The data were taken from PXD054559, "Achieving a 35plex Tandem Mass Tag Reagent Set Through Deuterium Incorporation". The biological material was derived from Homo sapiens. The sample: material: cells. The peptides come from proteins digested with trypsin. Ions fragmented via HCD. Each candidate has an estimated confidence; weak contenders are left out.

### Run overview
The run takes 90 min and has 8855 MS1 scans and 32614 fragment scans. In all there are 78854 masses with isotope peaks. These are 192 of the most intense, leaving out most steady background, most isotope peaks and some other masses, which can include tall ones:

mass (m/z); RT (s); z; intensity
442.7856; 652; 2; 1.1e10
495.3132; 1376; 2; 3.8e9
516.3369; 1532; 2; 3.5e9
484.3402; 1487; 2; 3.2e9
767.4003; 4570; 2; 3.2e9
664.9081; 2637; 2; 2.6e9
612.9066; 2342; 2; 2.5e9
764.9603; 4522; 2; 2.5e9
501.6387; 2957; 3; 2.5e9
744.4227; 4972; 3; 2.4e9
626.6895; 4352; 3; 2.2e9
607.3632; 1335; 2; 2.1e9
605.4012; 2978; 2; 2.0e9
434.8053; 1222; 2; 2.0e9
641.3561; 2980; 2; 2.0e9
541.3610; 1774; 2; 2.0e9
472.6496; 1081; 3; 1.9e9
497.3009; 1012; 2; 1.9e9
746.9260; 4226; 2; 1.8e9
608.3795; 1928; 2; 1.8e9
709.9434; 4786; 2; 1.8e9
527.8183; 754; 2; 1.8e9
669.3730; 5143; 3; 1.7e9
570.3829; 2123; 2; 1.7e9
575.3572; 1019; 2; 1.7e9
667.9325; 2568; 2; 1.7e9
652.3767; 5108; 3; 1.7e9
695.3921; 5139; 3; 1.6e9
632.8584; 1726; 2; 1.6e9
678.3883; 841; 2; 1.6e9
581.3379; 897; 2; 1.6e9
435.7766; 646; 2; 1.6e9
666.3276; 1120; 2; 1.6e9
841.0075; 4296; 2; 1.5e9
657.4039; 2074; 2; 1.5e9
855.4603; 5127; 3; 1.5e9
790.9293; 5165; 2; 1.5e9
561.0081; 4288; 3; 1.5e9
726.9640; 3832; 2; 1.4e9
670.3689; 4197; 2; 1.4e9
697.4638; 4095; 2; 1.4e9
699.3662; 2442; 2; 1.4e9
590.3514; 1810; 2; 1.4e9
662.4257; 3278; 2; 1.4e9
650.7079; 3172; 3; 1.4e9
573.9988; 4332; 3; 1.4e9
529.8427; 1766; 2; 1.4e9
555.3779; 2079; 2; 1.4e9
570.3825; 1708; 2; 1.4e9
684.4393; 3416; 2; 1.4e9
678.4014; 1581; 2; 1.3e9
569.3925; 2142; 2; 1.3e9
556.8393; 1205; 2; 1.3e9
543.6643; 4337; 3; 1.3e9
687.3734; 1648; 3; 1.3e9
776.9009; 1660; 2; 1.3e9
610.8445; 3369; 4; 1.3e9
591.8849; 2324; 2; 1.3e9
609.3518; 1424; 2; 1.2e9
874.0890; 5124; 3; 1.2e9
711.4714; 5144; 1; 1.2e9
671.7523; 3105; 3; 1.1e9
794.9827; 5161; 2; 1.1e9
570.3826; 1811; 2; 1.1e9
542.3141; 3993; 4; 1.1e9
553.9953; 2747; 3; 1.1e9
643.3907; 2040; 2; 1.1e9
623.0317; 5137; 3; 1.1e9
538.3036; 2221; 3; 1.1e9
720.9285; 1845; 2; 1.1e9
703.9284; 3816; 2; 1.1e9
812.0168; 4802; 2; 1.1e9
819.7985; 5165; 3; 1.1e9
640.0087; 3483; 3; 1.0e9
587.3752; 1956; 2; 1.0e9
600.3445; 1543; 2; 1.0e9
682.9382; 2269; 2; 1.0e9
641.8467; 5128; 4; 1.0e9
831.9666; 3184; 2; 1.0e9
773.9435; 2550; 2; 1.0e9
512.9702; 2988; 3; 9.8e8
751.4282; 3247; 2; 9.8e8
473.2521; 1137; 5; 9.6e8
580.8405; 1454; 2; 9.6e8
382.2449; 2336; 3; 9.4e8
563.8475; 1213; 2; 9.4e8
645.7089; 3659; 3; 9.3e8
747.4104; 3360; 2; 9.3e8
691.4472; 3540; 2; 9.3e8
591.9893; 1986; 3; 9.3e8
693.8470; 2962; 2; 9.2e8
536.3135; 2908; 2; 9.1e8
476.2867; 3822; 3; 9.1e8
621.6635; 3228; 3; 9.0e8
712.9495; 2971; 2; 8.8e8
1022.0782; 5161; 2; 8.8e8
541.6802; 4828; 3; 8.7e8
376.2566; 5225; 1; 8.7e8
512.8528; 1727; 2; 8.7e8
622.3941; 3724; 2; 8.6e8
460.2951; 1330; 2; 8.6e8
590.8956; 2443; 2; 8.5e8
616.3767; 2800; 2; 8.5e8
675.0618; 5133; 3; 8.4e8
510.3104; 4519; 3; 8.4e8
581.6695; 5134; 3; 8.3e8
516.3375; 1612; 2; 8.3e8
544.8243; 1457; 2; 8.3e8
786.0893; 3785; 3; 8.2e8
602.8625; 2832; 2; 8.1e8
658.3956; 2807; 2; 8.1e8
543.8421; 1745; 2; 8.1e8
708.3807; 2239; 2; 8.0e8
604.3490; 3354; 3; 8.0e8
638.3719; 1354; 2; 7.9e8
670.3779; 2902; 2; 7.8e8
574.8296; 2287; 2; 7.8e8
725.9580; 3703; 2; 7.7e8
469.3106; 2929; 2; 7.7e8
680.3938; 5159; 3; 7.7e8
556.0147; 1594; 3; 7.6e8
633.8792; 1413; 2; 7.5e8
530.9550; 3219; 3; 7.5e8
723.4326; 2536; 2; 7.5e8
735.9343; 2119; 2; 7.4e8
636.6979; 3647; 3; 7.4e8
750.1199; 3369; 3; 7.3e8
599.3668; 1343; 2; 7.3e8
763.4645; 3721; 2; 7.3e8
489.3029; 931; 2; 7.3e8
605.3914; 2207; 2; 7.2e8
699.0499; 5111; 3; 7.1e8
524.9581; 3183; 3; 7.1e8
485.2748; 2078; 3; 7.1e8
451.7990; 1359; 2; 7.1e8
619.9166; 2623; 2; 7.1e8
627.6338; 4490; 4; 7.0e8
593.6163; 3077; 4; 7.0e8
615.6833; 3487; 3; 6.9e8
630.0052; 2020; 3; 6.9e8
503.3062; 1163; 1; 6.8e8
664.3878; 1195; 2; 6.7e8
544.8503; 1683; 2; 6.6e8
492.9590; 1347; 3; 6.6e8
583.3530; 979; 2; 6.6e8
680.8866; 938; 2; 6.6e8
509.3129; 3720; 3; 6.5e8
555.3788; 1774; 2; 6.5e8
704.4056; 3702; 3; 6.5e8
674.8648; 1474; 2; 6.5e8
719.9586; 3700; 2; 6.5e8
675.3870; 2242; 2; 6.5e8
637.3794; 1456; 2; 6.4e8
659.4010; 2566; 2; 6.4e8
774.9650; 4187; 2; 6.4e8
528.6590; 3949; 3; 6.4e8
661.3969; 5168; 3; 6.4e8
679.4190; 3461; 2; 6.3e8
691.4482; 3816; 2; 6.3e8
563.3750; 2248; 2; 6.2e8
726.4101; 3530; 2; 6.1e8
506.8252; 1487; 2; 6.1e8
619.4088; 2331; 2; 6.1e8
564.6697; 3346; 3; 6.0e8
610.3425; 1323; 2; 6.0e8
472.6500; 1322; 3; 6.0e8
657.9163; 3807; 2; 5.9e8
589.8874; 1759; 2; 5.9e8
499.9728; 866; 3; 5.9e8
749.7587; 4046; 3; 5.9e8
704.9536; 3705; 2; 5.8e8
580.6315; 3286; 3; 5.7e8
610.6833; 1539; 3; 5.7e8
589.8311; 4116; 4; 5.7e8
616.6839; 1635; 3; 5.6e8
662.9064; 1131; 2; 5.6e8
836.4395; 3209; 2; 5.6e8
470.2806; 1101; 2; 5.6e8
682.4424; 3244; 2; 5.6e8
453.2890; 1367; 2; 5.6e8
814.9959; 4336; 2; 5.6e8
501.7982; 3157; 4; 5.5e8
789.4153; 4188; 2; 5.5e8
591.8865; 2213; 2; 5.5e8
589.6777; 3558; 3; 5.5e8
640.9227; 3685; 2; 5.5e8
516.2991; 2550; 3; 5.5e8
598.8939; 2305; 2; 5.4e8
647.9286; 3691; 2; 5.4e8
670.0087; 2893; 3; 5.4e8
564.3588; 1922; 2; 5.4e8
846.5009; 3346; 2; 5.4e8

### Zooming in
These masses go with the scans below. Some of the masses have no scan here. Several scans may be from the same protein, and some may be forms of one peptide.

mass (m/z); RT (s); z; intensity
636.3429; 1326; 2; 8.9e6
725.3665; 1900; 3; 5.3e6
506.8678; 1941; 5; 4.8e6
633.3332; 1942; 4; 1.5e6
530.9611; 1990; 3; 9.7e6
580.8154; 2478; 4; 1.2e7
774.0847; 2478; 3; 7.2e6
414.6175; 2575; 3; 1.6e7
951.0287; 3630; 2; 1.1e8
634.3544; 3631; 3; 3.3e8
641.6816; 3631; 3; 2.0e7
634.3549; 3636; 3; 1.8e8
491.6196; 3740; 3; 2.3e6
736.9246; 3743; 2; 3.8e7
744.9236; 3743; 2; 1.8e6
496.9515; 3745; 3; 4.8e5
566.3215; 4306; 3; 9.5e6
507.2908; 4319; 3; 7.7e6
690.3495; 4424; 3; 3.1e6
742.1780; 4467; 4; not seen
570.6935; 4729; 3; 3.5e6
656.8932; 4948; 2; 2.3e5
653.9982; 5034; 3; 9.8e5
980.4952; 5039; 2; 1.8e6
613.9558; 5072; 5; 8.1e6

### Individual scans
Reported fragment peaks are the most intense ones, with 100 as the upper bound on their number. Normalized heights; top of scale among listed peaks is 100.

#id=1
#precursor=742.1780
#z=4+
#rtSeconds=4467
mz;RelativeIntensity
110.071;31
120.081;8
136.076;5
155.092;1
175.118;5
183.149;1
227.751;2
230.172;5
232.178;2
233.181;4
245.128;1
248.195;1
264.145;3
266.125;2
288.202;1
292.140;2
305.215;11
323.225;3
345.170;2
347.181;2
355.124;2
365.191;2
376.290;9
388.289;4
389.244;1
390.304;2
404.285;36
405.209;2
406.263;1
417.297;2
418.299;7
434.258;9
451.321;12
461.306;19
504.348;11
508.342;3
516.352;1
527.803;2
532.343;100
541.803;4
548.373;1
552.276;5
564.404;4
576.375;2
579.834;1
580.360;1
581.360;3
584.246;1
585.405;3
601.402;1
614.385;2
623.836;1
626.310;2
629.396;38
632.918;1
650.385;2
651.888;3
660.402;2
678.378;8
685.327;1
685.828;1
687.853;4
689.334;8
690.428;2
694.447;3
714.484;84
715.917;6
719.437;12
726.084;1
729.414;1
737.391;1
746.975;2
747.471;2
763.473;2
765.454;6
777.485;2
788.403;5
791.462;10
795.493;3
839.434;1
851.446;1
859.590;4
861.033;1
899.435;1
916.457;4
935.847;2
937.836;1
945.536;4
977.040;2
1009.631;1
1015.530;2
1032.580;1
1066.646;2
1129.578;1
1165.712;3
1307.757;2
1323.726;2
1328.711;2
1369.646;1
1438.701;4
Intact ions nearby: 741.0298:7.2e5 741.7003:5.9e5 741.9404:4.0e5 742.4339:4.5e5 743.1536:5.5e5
Likeliest peptide: (+304.21)-EPFLPGHYEVLDLK(+304.21)PNGK(+304.21) [almost certain]
Protein: Asparagine synthetase [glutamine-hydrolyzing] (ASNS, P08243)
Peak labels: Imm-H 110.071, Imm-F 120.081, Imm-Y 136.076, whole tag 305.215, a1 406.263, b1 434.258, y1 451.321, y2 508.342, b7++ 541.803, y5++ 576.375, y6++ 632.918, a3 650.385, b3 678.378, b9++ 687.853, y7++ 690.428, y4 719.437, b10++ 737.391, y8++ 746.975, y8++ isotope 747.471, a4 763.473, b4 791.462, b12++ 851.446, y10++ 861.033, b6 945.536

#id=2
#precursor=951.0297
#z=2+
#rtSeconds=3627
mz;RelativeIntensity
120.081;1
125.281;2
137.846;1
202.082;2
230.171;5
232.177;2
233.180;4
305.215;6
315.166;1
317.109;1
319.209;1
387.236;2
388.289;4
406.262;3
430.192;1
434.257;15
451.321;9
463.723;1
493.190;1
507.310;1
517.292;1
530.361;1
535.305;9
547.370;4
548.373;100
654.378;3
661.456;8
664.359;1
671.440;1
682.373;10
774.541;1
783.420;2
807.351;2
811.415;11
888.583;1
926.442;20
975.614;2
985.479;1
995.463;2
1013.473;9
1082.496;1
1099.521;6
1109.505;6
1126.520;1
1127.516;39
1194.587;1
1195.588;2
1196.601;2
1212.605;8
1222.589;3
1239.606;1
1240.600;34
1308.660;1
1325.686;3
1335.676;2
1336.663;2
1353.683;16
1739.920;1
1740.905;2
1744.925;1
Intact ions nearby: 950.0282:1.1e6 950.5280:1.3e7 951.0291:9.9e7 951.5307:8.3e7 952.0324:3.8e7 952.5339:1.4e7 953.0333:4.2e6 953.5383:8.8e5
Likeliest peptide: (+304.21)-ETFEDSNLIPK(+304.21) [almost certain]
Protein: Asparagine synthetase [glutamine-hydrolyzing] (ASNS, P08243)
Peak labels: Imm-F 120.081, int. SN 202.082, whole tag 305.215, int. SNL 315.166, int. DSN 317.109, a1 406.262, int. DSNL 430.192, b1 434.257, y1 451.321, int. TFED 493.190, a2 507.310, b2-H2O 517.292, y2-H2O 530.361, b2 535.305, y2 548.373, a3 654.378, y3 661.456, b3-H2O 664.359, b3 682.373, y4 774.541, a4 783.420, b4 811.415, y5 888.583, b5 926.442, y6 975.614, a6 985.479, b6-H2O 995.463, b6 1013.473, a7 1099.521, b7-H2O 1109.505, b7 1127.516, a8 1212.605, b8-H2O 1222.589, b8 1240.600, a9 1325.686, b9-H2O 1335.676, b9-NH3 1336.663, b9 1353.683

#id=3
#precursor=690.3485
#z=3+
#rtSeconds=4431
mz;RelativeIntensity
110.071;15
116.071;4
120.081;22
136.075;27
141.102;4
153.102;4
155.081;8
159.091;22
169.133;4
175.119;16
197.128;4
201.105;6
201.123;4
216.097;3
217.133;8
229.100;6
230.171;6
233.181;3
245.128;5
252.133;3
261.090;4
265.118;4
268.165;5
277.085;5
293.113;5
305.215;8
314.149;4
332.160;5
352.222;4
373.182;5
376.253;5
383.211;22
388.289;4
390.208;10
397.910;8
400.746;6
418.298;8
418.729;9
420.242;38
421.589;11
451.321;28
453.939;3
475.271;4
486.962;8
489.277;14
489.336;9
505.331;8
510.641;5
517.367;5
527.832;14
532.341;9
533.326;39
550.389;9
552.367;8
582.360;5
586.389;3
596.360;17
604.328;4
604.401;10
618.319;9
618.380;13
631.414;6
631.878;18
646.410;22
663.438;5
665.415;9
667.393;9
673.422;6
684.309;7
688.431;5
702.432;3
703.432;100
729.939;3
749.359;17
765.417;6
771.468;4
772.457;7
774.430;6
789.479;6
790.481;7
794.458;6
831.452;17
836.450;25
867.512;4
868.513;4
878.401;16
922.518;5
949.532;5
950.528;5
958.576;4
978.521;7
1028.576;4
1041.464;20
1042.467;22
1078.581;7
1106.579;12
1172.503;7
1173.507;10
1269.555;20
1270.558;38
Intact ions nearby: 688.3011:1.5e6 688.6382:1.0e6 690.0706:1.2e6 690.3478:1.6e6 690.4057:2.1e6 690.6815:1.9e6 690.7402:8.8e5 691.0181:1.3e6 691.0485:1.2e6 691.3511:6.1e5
Likeliest peptide: (+304.21)-DILGPPMYEMEVSQR [almost certain]
Protein: Lon protease homolog 2, peroxisomal (LONP2, Q86WA8)
Peak labels: Imm-Y 136.075, y1 175.119, int. GPP 252.133, int. LGP 268.165, whole tag 305.215, y3-NH3 373.182, y3 390.208, b1 420.242, y4 489.277, a2 505.331, b2 533.326, y5 618.319, b3 646.410, b4 703.432, y6 749.359, y7 878.401, b7 1028.576, y8 1041.464, y8 isotope 1042.467, y9 1172.503, y10 1269.555
Likely also present: (+304.21)-ALEM(+15.99)AIEAGAEDVK(+304.21) (3+), giving y1 451.321, b2 489.336, y2 550.389, b3 618.380, y3 665.415, b4 765.417, y4 794.458, b5 836.450, y6 922.518, b6 949.532, b7 1078.581

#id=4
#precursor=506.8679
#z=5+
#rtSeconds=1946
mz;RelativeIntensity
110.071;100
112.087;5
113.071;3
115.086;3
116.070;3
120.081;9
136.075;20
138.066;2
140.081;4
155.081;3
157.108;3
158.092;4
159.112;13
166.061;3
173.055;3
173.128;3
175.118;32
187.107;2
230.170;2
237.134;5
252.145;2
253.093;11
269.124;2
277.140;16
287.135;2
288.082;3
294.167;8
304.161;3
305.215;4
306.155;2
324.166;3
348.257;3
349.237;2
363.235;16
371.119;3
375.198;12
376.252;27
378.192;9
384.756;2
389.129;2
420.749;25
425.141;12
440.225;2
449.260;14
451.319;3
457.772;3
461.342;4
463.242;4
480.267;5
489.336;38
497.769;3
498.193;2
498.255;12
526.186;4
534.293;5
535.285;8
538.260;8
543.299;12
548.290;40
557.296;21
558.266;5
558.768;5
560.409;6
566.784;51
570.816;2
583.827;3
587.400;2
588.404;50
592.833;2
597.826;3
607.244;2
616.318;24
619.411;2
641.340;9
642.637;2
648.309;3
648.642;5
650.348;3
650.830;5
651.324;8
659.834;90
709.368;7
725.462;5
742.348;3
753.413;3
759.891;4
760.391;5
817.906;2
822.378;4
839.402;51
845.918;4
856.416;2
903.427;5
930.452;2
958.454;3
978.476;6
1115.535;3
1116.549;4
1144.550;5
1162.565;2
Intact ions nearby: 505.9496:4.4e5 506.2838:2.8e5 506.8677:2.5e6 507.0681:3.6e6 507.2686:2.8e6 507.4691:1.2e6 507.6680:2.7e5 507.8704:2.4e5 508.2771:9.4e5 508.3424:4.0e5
Likeliest peptide: (+304.21)-ALVHDGDTVSVHRPGFYAER [almost certain]
Protein: Phosphatidylinositol 4-phosphate 5-kinase type-1 alpha (PIP5K1A, Q99755)
Peak labels: Imm-H 110.071, Imm-R-NH3 112.087, Imm-F 120.081, Imm-Y 136.075, int. PG 155.081, y1-H2O 157.108, y1-NH3 158.092, int. VS-CO 159.112, int. DG 173.055, y1 175.118, int. VS 187.107, int. VH 237.134, int. HD 253.093, y2-NH3 287.135, int. DGD 288.082, int. HR 294.167, y2 304.161, whole tag 305.215, int. SVH-H2O 306.155, int. SVH 324.166, a1 348.257, b4++ 363.235, y3 375.198, b1 376.252, y9+++ 378.192, int. DGDT 389.129, b5++ 420.749, int. HDGD 425.141, y11+++ 440.225, b6++ 449.260, a2 461.342, int. SVHR 480.267, b2 489.336, b7-H2O++ 497.769, y8++ 498.255, y4 538.260, b8-H2O++ 548.290, b8++ 557.296, y9-NH3++ 558.266, y9-NH3++ isotope 558.768, a3 560.409, y9++ 566.784, b3 588.404, b9-H2O++ 597.826, y10++ 616.318, b10-H2O++ 641.340, y17+++ 648.309, y17+++ isotope 648.642, b10++ 650.348, y11-H2O++ 650.830, y11-NH3++ 651.324, y11++ 659.834, y12++ 709.368, b4 725.462, y6 742.348, y13++ 759.891, y13++ isotope 760.391, y7-NH3 822.378, y7 839.402, y15++ 845.918, y16++ 903.427, y8-NH3 978.476, y9-NH3 1115.535

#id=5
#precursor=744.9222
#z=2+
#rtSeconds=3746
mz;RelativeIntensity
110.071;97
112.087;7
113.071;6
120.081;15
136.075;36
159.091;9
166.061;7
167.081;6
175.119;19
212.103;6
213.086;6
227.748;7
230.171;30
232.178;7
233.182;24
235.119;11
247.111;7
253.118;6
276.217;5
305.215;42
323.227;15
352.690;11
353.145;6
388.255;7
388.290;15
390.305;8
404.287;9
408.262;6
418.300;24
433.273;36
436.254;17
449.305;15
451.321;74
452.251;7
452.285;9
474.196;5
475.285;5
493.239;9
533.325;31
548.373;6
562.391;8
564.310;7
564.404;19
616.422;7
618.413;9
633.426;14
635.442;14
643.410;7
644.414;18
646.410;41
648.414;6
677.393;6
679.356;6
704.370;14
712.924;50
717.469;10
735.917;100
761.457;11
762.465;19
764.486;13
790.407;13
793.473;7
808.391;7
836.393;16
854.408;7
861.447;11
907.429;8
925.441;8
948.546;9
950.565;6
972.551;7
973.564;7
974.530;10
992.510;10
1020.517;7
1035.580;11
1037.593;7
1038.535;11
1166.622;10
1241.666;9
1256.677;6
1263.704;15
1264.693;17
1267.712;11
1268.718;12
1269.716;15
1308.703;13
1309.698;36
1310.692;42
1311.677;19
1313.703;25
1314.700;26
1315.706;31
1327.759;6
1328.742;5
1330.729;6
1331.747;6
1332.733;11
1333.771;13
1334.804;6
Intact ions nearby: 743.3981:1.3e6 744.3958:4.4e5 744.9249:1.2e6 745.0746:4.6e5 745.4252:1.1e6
Likeliest peptide: (+304.21)-M(+15.99)SWEALK(+304.21) [almost certain]
Protein: Pre-mRNA-splicing factor CWC22 homolog (CWC22, Q9HCG8)
Peak labels: Imm-W 159.091, whole tag 305.215, y1 451.321, b1 452.251, int. SWEA 474.196, b2-CH4SO 475.285, y2 564.404, y3-NH3 618.413, y3 635.442, parent-CH4SO++ 712.924, parent-H2O++ 735.917, y4 764.486, b4-CH4SO 790.407, b4-H2O 836.393, b4 854.408, b5-CH4SO 861.447, b5-H2O 907.429, b5 925.441, y5 950.565, b6-CH4SO 974.530, b6-H2O 1020.517, y6 1037.593, b6 1038.535

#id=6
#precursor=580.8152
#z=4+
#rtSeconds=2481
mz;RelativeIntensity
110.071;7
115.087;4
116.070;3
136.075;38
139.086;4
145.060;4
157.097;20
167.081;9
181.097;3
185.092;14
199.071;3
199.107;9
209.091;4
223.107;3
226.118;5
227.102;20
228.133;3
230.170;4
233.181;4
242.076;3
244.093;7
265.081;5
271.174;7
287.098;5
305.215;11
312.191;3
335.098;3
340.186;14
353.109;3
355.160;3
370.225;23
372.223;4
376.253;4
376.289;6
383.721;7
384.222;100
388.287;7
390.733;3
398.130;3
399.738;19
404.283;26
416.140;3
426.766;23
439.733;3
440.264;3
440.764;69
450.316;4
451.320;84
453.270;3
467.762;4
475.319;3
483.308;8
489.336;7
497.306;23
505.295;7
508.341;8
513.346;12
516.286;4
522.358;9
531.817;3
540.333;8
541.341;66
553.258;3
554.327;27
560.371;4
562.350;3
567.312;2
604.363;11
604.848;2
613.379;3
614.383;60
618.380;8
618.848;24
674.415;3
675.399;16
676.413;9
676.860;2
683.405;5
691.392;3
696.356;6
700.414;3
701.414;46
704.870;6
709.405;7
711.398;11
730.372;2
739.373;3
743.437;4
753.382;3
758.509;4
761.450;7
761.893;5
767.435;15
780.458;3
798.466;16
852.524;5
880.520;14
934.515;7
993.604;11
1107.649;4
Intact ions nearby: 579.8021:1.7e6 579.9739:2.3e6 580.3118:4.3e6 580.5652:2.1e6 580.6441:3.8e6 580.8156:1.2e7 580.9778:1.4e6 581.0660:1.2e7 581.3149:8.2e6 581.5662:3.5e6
Likeliest peptide: (+304.21)-VHPEIINEN(+0.98)GNPSYK(+304.21) [highly likely]
Protein: Thioredoxin domain-containing protein 12 (TXNDC12, O95881)
Peak labels: Imm-H 110.071, Imm-Y 136.075, int. PS-CO 157.097, int. PS-H2O 167.081, int. PS 185.092, int. PE-CO 199.107, int. PE-H2O 209.091, int. PE 227.102, int. IN 228.133, int. NE 244.093, b2++ 271.174, int. N(+0.98)GN 287.098, whole tag 305.215, int. PEI 340.186, a1 376.289, b4++ 384.222, y4-H2O++ 390.733, y4++ 399.738, b1 404.283, int. NEN(+0.98)G 416.140, b5++ 440.764, y1 451.320, int. PEII 453.270, b6++ 497.306, a2 513.346, b2 541.341, b7++ 554.327, int. PEIIN 567.312, y2 614.383, b8++ 618.848, y3-H2O 683.405, b10-NH3++ 696.356, y3 701.414, b10++ 704.870, b11-NH3++ 753.382, b11++ 761.893, b4 767.435, y4-H2O 780.458, y4 798.466, a5 852.524, b5 880.520, b6 993.604, b7 1107.649

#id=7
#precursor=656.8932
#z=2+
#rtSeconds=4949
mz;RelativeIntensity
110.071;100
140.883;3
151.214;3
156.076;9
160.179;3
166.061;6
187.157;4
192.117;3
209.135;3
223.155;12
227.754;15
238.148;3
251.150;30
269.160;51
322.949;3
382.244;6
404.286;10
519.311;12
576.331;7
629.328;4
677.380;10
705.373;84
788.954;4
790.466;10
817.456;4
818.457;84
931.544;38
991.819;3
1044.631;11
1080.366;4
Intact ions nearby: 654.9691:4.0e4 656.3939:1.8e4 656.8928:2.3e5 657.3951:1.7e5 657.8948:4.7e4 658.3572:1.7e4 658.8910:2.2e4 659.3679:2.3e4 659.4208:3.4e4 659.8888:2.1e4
Likeliest peptide: (+304.21)-VDGEIILHL [almost certain]
Protein: Asparagine synthetase [glutamine-hydrolyzing] (ASNS, P08243)
Peak labels: Imm-H 110.071, y2-H2O 251.150, y2 269.160, y3 382.244, b1 404.286, b2 519.311, b3 576.331, a4 677.380, b4 705.373, a5 790.466, b5 818.457, b6 931.544, b7 1044.631

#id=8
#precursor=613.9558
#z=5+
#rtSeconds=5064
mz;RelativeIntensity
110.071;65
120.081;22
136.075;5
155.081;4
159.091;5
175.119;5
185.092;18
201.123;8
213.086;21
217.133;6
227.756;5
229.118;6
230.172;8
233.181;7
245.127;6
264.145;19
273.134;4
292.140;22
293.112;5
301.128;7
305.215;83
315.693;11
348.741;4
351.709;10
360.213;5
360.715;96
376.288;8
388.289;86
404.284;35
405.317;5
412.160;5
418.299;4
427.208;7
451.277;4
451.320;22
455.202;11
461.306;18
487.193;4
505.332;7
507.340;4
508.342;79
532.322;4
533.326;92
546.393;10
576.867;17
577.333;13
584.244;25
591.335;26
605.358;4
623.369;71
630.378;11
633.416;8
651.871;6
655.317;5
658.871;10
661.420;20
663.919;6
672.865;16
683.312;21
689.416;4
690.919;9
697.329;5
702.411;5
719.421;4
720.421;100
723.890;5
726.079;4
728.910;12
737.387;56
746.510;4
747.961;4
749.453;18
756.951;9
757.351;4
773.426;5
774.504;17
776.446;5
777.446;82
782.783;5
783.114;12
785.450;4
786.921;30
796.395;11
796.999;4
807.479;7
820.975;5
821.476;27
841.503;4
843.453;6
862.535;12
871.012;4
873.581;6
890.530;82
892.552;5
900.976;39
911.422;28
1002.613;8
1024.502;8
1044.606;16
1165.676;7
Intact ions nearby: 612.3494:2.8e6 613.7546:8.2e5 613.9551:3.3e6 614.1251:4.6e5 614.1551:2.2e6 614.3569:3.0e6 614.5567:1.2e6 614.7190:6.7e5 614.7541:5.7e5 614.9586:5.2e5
Relative to scan 1, this peptide measures about 100.06 Da heavier. Recurring here: that scan's y1 and y2. Shifted by that mass, divided by the ion's charge: that scan's y8++ to 796.999 (y9++ here).
Likeliest peptide: (+304.21)-VEPFLPGHYEVLDLK(+304.21)PN(+0.98)GK(+304.21) [almost certain]
Protein: Asparagine synthetase [glutamine-hydrolyzing] (ASNS, P08243)
Peak labels: Imm-H 110.071, Imm-F 120.081, Imm-Y 136.075, int. PG 155.081, int. PN(+0.98)-CO 185.092, int. EV-CO 201.123, int. PN(+0.98) 213.086, int. PF-CO 217.133, int. EV 229.118, int. PF 245.127, int. HY-CO 273.134, int. PGH 292.140, int. YE 293.112, int. HY 301.128, whole tag 305.215, y4++ 360.715, a1 376.288, b1 404.284, y1 451.320, int. PGHY 455.202, int. GHYE 487.193, a2 505.332, y2 508.342, b2 533.326, int. LK(+304.21) 546.393, y5++ 576.867, int. PGHYE 584.244, b8++ 591.335, y3-H2O 605.358, y3 623.369, b3 630.378, int. DLK(+304.21) 661.420, b9++ 672.865, int. PGHYEV 683.312, y7++ 690.919, y4-H2O 702.411, y4 720.421, y14+++ 726.079, b10++ 737.387, a4 749.453, int. LDLK(+304.21) 774.504, b4 777.446, b15+++ 782.783, b15+++ isotope 783.114, b11++ 786.921, y9++ 796.999, a5 862.535, b5 890.530, b13++ 900.976, b7 1044.606

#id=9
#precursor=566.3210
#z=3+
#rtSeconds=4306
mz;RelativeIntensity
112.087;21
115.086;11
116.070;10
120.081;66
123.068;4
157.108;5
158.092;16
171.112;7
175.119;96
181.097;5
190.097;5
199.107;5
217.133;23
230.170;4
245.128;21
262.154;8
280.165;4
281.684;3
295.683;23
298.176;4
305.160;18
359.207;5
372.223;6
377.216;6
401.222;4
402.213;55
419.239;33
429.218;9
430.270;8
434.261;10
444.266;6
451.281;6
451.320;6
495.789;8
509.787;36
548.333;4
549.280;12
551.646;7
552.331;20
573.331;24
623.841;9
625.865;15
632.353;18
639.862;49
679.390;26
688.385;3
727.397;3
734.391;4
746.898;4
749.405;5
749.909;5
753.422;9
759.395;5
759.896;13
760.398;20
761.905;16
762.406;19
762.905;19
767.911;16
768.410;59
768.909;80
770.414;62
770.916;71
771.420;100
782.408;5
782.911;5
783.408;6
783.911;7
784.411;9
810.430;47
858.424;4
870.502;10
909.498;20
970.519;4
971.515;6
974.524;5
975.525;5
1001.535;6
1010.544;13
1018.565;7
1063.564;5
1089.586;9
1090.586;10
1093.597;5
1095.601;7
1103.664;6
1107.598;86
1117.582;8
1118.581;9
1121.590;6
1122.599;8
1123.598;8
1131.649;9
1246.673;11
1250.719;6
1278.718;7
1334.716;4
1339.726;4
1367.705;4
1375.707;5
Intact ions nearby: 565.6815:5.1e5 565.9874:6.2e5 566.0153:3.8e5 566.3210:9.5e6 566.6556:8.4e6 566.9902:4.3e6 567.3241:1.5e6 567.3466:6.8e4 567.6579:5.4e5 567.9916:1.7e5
Likeliest peptide: (+304.21)-ERPTVMLFPFR [almost certain]
Protein: TERF1-interacting nuclear factor 2 (TINF2, Q9BSI4)
Peak labels: Imm-R-NH3 112.087, Imm-F 120.081, y1-H2O 157.108, y1-NH3 158.092, int. PT-CO 171.112, y1 175.119, int. PT-H2O 181.097, int. PT 199.107, int. FP-CO 217.133, int. FP 245.128, int. PTV-H2O 280.165, b2++ 295.683, int. PTV 298.176, y2-NH3 305.160, y3-NH3 402.213, y3 419.239, int. PTVM 429.218, b5++ 444.266, b6++ 509.787, y4-NH3 549.280, b2-NH3 573.331, y10-NH3++ 623.841, y10++ 632.353, b8++ 639.862, y5 679.390, b9++ 688.385, y6 810.430, b5-NH3 870.502, y7 909.498, b6-NH3 1001.535, y8 1010.544, b6 1018.565, y9-H2O 1089.586, y9-H2O isotope 1090.586, y9 1107.598, b7 1131.649, y10-NH3 1246.673, a8 1250.719, b8 1278.718

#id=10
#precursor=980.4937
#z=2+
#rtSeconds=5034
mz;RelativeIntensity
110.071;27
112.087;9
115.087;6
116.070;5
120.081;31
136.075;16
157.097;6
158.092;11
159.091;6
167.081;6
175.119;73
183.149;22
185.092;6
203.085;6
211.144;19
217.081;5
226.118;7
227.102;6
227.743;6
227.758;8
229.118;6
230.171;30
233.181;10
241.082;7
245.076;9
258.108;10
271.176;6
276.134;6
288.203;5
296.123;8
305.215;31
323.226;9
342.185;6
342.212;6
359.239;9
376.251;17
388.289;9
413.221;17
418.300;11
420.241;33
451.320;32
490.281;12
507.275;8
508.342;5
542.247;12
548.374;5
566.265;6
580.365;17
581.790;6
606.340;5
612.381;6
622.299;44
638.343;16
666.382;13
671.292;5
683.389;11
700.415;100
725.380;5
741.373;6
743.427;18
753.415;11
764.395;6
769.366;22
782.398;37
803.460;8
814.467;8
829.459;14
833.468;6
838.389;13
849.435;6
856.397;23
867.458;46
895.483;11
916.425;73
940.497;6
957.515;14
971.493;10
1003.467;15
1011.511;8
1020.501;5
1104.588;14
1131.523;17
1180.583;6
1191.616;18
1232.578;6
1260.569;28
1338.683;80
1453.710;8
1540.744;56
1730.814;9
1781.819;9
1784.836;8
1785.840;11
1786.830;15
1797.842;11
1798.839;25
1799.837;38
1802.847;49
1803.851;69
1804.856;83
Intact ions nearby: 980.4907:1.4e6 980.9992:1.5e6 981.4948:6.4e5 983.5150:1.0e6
Likeliest peptide: (+304.21)-DSDFSFQEPIMALR [almost certain]
Protein: Serine-protein kinase ATM (ATM, Q13315)
Peak labels: Imm-R-NH3 112.087, Imm-F 120.081, y1-NH3 158.092, y1 175.119, y2-NH3 271.176, y2 288.203, whole tag 305.215, int. PIM 342.185, y3-NH3 342.212, y3 359.239, int. PIMA 413.221, b1 420.241, y4 490.281, b2 507.275, b3 622.299, y6-NH3 683.389, y6 700.415, a4 741.373, b4 769.366, y7 829.459, b5-H2O 838.389, b5 856.397, y8-NH3 940.497, y8 957.515, parent-H2O++ 971.493, b6 1003.467, y9 1104.588, b7 1131.523, y10 1191.616, a8 1232.578, b8 1260.569, y11 1338.683, y12 1453.710, y13 1540.744

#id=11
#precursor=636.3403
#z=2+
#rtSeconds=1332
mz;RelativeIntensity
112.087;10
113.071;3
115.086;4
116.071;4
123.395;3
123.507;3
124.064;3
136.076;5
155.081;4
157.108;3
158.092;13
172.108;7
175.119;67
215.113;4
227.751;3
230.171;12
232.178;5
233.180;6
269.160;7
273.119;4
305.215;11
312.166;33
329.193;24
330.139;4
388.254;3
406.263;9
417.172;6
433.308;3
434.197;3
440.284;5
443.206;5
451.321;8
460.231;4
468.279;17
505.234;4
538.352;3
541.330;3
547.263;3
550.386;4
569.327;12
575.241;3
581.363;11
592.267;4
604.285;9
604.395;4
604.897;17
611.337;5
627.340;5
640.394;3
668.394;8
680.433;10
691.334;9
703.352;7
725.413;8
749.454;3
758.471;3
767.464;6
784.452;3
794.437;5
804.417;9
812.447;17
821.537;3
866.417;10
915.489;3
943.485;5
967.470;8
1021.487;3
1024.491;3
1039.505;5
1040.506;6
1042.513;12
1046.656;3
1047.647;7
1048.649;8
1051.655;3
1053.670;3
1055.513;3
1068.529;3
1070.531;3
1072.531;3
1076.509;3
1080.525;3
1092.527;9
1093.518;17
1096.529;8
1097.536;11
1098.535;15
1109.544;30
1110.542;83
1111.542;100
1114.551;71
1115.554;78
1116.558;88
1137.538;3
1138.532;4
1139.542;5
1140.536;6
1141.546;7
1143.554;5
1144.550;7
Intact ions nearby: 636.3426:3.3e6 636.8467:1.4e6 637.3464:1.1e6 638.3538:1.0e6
Likeliest peptide: (+304.21)-TYVGSMPGR [almost certain]
Protein: Lon protease homolog 2, peroxisomal (LONP2, Q86WA8)
Peak labels: Imm-R-NH3 112.087, Imm-Y 136.076, y1-H2O 157.108, y1-NH3 158.092, y1 175.119, y2-NH3 215.113, whole tag 305.215, y3-NH3 312.166, y3 329.193, b1 406.263, y4-NH3 443.206, y4 460.231, a2 541.330, y5 547.263, b2 569.327, y6 604.285, parent-H2O++ 627.340, a3 640.394, b3 668.394, y7 703.352, b4 725.413, a5 784.452, b5-H2O 794.437, b5 812.447, y8 866.417, a6 915.489, b6 943.485
Likely also present: (+304.21)-YIVSASGDR (2+), giving y4 434.197, y5 505.234, b2 581.363, y6 592.267, b3 680.433, y7 691.334, b4 767.464, y8 804.417

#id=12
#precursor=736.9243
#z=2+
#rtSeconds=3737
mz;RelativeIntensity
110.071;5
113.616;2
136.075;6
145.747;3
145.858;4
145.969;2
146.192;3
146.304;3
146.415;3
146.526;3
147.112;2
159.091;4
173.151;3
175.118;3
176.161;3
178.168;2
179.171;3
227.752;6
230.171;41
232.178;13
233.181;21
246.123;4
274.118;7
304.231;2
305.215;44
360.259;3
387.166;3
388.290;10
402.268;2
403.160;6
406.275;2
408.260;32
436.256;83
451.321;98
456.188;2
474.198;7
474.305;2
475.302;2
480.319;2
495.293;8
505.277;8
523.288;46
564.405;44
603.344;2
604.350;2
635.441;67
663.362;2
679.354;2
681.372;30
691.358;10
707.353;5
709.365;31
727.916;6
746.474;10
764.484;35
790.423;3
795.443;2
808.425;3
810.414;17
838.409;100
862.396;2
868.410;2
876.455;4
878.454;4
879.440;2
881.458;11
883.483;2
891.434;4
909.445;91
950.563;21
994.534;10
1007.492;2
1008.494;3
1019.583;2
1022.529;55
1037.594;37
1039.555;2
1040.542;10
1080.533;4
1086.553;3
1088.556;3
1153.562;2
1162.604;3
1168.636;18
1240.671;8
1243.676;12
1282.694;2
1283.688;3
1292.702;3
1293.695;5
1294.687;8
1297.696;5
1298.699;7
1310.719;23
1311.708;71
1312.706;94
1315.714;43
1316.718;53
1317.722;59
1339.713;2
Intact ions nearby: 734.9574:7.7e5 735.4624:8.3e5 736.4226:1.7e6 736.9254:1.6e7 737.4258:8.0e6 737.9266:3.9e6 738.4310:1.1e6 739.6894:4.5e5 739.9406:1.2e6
Compared with scan 5, the neutral mass is about 16.00 Da lighter. Recurring here: scan 5's y1, y2, y3, y4, y5 and y6. Moved by the same mass: that scan's b1 to 436.256, b4 to 838.409, b5 to 909.445, b6 to 1022.529.
Likeliest peptide: (+304.21)-MSWEALK(+304.21) [almost certain]
Protein: Pre-mRNA-splicing factor CWC22 homolog (CWC22, Q9HCG8)
Peak labels: Imm-W 159.091, int. SW-CO 246.123, int. SW 274.118, whole tag 305.215, int. WEA 387.166, int. SWE 403.160, a1 408.260, b1 436.256, y1 451.321, int. SWEA 474.198, a2 495.293, b2-H2O 505.277, b2 523.288, y2 564.405, y3 635.441, a3 681.372, b3-H2O 691.358, b3 709.365, parent-H2O++ 727.916, y4-H2O 746.474, y4 764.484, a4 810.414, b4 838.409, b5-H2O 891.434, b5 909.445, y5 950.563, a6 994.534, y6-H2O 1019.583, b6 1022.529, y6 1037.594

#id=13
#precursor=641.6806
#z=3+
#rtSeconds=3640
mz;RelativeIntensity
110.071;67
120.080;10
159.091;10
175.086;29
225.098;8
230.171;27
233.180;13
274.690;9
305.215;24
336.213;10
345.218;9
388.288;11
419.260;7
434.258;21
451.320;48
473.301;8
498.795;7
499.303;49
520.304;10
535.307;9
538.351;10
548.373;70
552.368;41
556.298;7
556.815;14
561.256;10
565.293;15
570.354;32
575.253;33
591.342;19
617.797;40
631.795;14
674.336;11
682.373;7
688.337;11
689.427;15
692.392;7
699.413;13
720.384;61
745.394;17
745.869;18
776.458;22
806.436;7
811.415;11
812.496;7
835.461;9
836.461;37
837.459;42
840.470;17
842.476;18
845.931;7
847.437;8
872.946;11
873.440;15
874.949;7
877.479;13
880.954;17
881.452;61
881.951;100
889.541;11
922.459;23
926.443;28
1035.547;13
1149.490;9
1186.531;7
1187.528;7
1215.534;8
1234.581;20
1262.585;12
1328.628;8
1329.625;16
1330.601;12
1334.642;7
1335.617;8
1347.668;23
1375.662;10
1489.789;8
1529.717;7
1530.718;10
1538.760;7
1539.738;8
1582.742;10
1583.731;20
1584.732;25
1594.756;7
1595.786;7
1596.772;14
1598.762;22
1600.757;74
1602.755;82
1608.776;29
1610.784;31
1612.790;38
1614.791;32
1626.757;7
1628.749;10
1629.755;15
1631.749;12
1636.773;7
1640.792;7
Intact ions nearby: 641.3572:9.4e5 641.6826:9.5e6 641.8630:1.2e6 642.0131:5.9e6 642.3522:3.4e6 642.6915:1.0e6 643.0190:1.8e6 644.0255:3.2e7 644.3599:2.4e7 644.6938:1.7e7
Likeliest peptide: no peptide assigned

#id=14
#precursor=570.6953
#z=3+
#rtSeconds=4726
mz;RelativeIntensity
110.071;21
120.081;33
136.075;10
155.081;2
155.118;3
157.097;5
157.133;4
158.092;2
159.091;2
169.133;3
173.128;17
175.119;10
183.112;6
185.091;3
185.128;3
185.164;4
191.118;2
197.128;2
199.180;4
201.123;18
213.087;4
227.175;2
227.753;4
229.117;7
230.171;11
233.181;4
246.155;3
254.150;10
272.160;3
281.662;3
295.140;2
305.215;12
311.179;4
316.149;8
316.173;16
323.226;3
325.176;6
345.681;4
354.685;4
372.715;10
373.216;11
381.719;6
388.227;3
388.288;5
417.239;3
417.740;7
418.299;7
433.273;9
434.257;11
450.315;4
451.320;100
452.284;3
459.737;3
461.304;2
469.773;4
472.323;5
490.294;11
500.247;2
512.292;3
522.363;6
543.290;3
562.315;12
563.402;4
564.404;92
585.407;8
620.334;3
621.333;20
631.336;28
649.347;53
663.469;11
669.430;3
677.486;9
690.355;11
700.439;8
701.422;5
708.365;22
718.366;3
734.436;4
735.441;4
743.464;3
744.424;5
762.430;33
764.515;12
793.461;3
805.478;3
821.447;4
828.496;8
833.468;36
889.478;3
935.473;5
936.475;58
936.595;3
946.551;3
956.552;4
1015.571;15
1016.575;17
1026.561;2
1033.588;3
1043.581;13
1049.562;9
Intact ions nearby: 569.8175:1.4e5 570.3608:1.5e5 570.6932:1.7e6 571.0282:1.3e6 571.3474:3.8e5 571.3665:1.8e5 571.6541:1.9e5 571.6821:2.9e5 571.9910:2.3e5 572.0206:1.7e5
Likeliest peptide: (+304.21)-EQSLALSILK(+304.21) [almost certain]
Protein: Serine-protein kinase ATM (ATM, Q13315)
Peak labels: int. LA-CO 157.133, int. SL-CO 173.128, int. SL-H2O 183.112, int. LA 185.128, int. IL-CO 199.180, int. SL 201.123, int. IL 227.175, int. SLA-H2O 254.150, int. SLA 272.160, whole tag 305.215, b1 434.257, y1 451.320, y7-H2O++ 522.363, b2 562.315, y2 564.404, b3-H2O 631.336, b3 649.347, y3 677.486, a4 734.436, b4-H2O 744.424, b4 762.430, y4 764.515, a5 805.478, b5 833.468, b6 946.551, b7-H2O 1015.571, b7-H2O isotope 1016.575, b7 1033.588

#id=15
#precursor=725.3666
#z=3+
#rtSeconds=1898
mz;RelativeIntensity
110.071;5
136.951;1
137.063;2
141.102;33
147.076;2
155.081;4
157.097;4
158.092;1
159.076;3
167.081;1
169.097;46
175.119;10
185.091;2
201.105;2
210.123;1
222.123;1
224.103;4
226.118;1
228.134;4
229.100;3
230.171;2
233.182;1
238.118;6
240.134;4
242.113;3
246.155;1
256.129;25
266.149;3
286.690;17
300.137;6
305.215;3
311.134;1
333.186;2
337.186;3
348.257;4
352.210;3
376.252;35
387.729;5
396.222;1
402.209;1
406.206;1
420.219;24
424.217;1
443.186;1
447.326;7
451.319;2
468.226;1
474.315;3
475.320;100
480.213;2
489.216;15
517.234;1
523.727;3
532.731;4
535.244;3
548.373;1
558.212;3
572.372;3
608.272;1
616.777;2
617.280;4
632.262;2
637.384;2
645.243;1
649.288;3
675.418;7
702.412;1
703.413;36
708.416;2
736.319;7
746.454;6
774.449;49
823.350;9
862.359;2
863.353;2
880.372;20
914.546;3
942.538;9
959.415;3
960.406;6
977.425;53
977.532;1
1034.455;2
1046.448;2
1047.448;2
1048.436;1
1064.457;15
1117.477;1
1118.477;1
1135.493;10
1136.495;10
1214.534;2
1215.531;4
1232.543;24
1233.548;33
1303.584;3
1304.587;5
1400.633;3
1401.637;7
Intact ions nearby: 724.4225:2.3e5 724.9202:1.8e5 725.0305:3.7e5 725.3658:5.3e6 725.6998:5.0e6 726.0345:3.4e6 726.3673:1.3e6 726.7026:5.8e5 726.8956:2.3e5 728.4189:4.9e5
Likeliest peptide: (+304.21)-AVPMAPAPASPGSSNDSSAR [almost certain]
Protein: Microtubule-associated protein 1S (MAP1S, Q66K74)
Peak labels: int. AP-CO 141.102, int. PG 155.081, int. SP-CO 157.097, y1-NH3 158.092, int. AS 159.076, int. SP-H2O 167.081, int. AP 169.097, y1 175.119, int. SP 185.091, int. PM-CO 201.105, int. SPG-H2O 224.103, int. PM 229.100, int. PAS-H2O 238.118, int. APA 240.134, int. SPG 242.113, y2 246.155, int. PAS 256.129, int. PAP 266.149, int. PMA 300.137, whole tag 305.215, y3 333.186, int. APAP 337.186, a1 348.257, b1 376.252, y4-H2O 402.209, y4 420.219, int. PAPAS 424.217, int. PGSSN 443.186, a2 447.326, int. PMAPA 468.226, b2 475.320, y10-H2O++ 480.213, y10++ 489.216, y5-H2O 517.234, y11-H2O++ 523.727, y11++ 532.731, y5 535.244, int. PGSSND 558.212, b3 572.372, y13++ 616.777, y13++ isotope 617.280, y6-NH3 632.262, y6 649.288, a4 675.418, b4 703.413, y7 736.319, a5 746.454, b5 774.449, y8 823.350, y9-H2O 862.359, y9-NH3 863.353, y9 880.372, a7 914.546, b7 942.538, y10-H2O 959.415, y10-NH3 960.406, y10 977.425, y11-H2O 1046.448, y11 1064.457, y12-H2O 1117.477, y12-NH3 1118.477, y12 1135.493, y12 isotope 1136.495, y13-H2O 1214.534, y13-NH3 1215.531, y13 1232.543, y13 isotope 1233.548, y14 1303.584, y14 isotope 1304.587, y15 1400.633

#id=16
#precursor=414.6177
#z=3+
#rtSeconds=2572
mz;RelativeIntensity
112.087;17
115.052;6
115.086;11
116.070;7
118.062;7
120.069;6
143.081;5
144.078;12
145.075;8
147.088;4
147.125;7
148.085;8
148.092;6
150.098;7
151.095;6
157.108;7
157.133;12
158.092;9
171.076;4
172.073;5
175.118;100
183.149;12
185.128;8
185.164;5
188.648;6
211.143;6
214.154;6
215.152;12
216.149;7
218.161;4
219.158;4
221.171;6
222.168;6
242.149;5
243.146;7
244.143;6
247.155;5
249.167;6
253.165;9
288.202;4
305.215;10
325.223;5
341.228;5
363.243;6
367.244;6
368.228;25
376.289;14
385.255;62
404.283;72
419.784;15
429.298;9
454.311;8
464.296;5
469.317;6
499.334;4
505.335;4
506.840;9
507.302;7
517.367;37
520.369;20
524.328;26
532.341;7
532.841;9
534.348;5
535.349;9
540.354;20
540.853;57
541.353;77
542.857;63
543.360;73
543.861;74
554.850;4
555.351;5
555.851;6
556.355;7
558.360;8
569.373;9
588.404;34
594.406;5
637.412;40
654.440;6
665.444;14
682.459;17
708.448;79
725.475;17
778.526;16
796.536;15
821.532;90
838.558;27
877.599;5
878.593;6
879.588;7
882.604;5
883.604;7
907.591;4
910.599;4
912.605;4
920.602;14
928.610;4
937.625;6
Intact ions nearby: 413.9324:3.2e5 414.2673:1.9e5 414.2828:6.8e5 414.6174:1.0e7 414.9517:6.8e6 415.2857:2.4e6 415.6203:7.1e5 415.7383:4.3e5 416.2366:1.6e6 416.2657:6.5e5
Likeliest peptide: (+304.21)-VIAIRPIR [almost certain]
Protein: Lon protease homolog 2, peroxisomal (LONP2, Q86WA8)
Peak labels: Imm-R-NH3 112.087, y1-H2O 157.108, int. IA-CO 157.133, y1-NH3 158.092, y1 175.118, int. PI-CO 183.149, int. IA 185.128, int. PI 211.143, y2 288.202, whole tag 305.215, int. AIR 341.228, y6++ 363.243, y3-H2O 367.244, y3-NH3 368.228, a1 376.289, y3 385.255, b1 404.283, y7++ 419.784, b5++ 429.298, int. IAIR 454.311, b2 517.367, y4-NH3 524.328, y4 541.353, b3 588.404, y5-NH3 637.412, y5 654.440, y6-NH3 708.448, y6 725.475, y7-NH3 821.532, y7 838.558

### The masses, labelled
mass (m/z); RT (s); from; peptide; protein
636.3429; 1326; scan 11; (+304.21)-TYVGSMPGR; LONP2
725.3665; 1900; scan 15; (+304.21)-AVPMAPAPASPGSSNDSSAR; MAP1S
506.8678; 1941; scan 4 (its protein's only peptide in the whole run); (+304.21)-ALVHDGDTVSVHRPGFYAER; PIP5K1A (rests on one peptide)
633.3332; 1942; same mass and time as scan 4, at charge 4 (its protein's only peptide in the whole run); (+304.21)-ALVHDGDTVSVHRPGFYAER; PIP5K1A (rests on one peptide)
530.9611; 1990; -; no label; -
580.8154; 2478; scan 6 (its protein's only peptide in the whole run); (+304.21)-VHPEIINEN(+0.98)GNPSYK(+304.21); TXNDC12 (rests on one peptide)
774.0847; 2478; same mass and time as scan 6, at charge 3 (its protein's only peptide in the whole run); (+304.21)-VHPEIINEN(+0.98)GNPSYK(+304.21); TXNDC12 (rests on one peptide)
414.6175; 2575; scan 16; (+304.21)-VIAIRPIR; LONP2
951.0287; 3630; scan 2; (+304.21)-ETFEDSNLIPK(+304.21); ASNS
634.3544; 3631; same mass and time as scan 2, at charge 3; (+304.21)-ETFEDSNLIPK(+304.21); ASNS
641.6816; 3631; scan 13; no label; -
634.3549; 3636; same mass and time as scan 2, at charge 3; (+304.21)-ETFEDSNLIPK(+304.21); ASNS
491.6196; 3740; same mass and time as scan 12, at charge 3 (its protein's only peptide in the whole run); (+304.21)-MSWEALK(+304.21); CWC22 (rests on one peptide)
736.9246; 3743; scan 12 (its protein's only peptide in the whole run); (+304.21)-MSWEALK(+304.21); CWC22 (rests on one peptide)
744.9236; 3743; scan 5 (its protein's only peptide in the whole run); (+304.21)-M(+15.99)SWEALK(+304.21); CWC22 (rests on one peptide)
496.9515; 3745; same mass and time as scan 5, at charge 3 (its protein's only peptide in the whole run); (+304.21)-M(+15.99)SWEALK(+304.21); CWC22 (rests on one peptide)
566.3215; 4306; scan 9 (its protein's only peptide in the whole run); (+304.21)-ERPTVMLFPFR; TINF2 (rests on one peptide)
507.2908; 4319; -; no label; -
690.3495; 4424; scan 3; (+304.21)-DILGPPMYEMEVSQR; LONP2
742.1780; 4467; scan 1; (+304.21)-EPFLPGHYEVLDLK(+304.21)PNGK(+304.21); ASNS
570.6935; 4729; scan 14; (+304.21)-EQSLALSILK(+304.21); ATM
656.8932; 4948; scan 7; (+304.21)-VDGEIILHL; ASNS
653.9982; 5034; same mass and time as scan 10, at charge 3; (+304.21)-DSDFSFQEPIMALR; ATM
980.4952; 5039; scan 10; (+304.21)-DSDFSFQEPIMALR; ATM
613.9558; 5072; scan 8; (+304.21)-VEPFLPGHYEVLDLK(+304.21)PN(+0.98)GK(+304.21); ASNS

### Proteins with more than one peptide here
- Scans 1, 2, 7 and 8: 4 peptides of Asparagine synthetase [glutamine-hydrolyzing] (ASNS, P08243). These scans cover residues 96-104, 177-195 and 450-460 of its 561 residues.
- Scans 3, 11 and 16: 3 peptides of Lon protease homolog 2, peroxisomal (LONP2, Q86WA8). These scans cover residues 242-249, 416-424 and 636-650 of its 852 residues.
- Scans 10 and 14: 2 peptides of Serine-protein kinase ATM (ATM, Q13315). These scans cover residues 2214-2227 and 2304-2313 of its 3056 residues.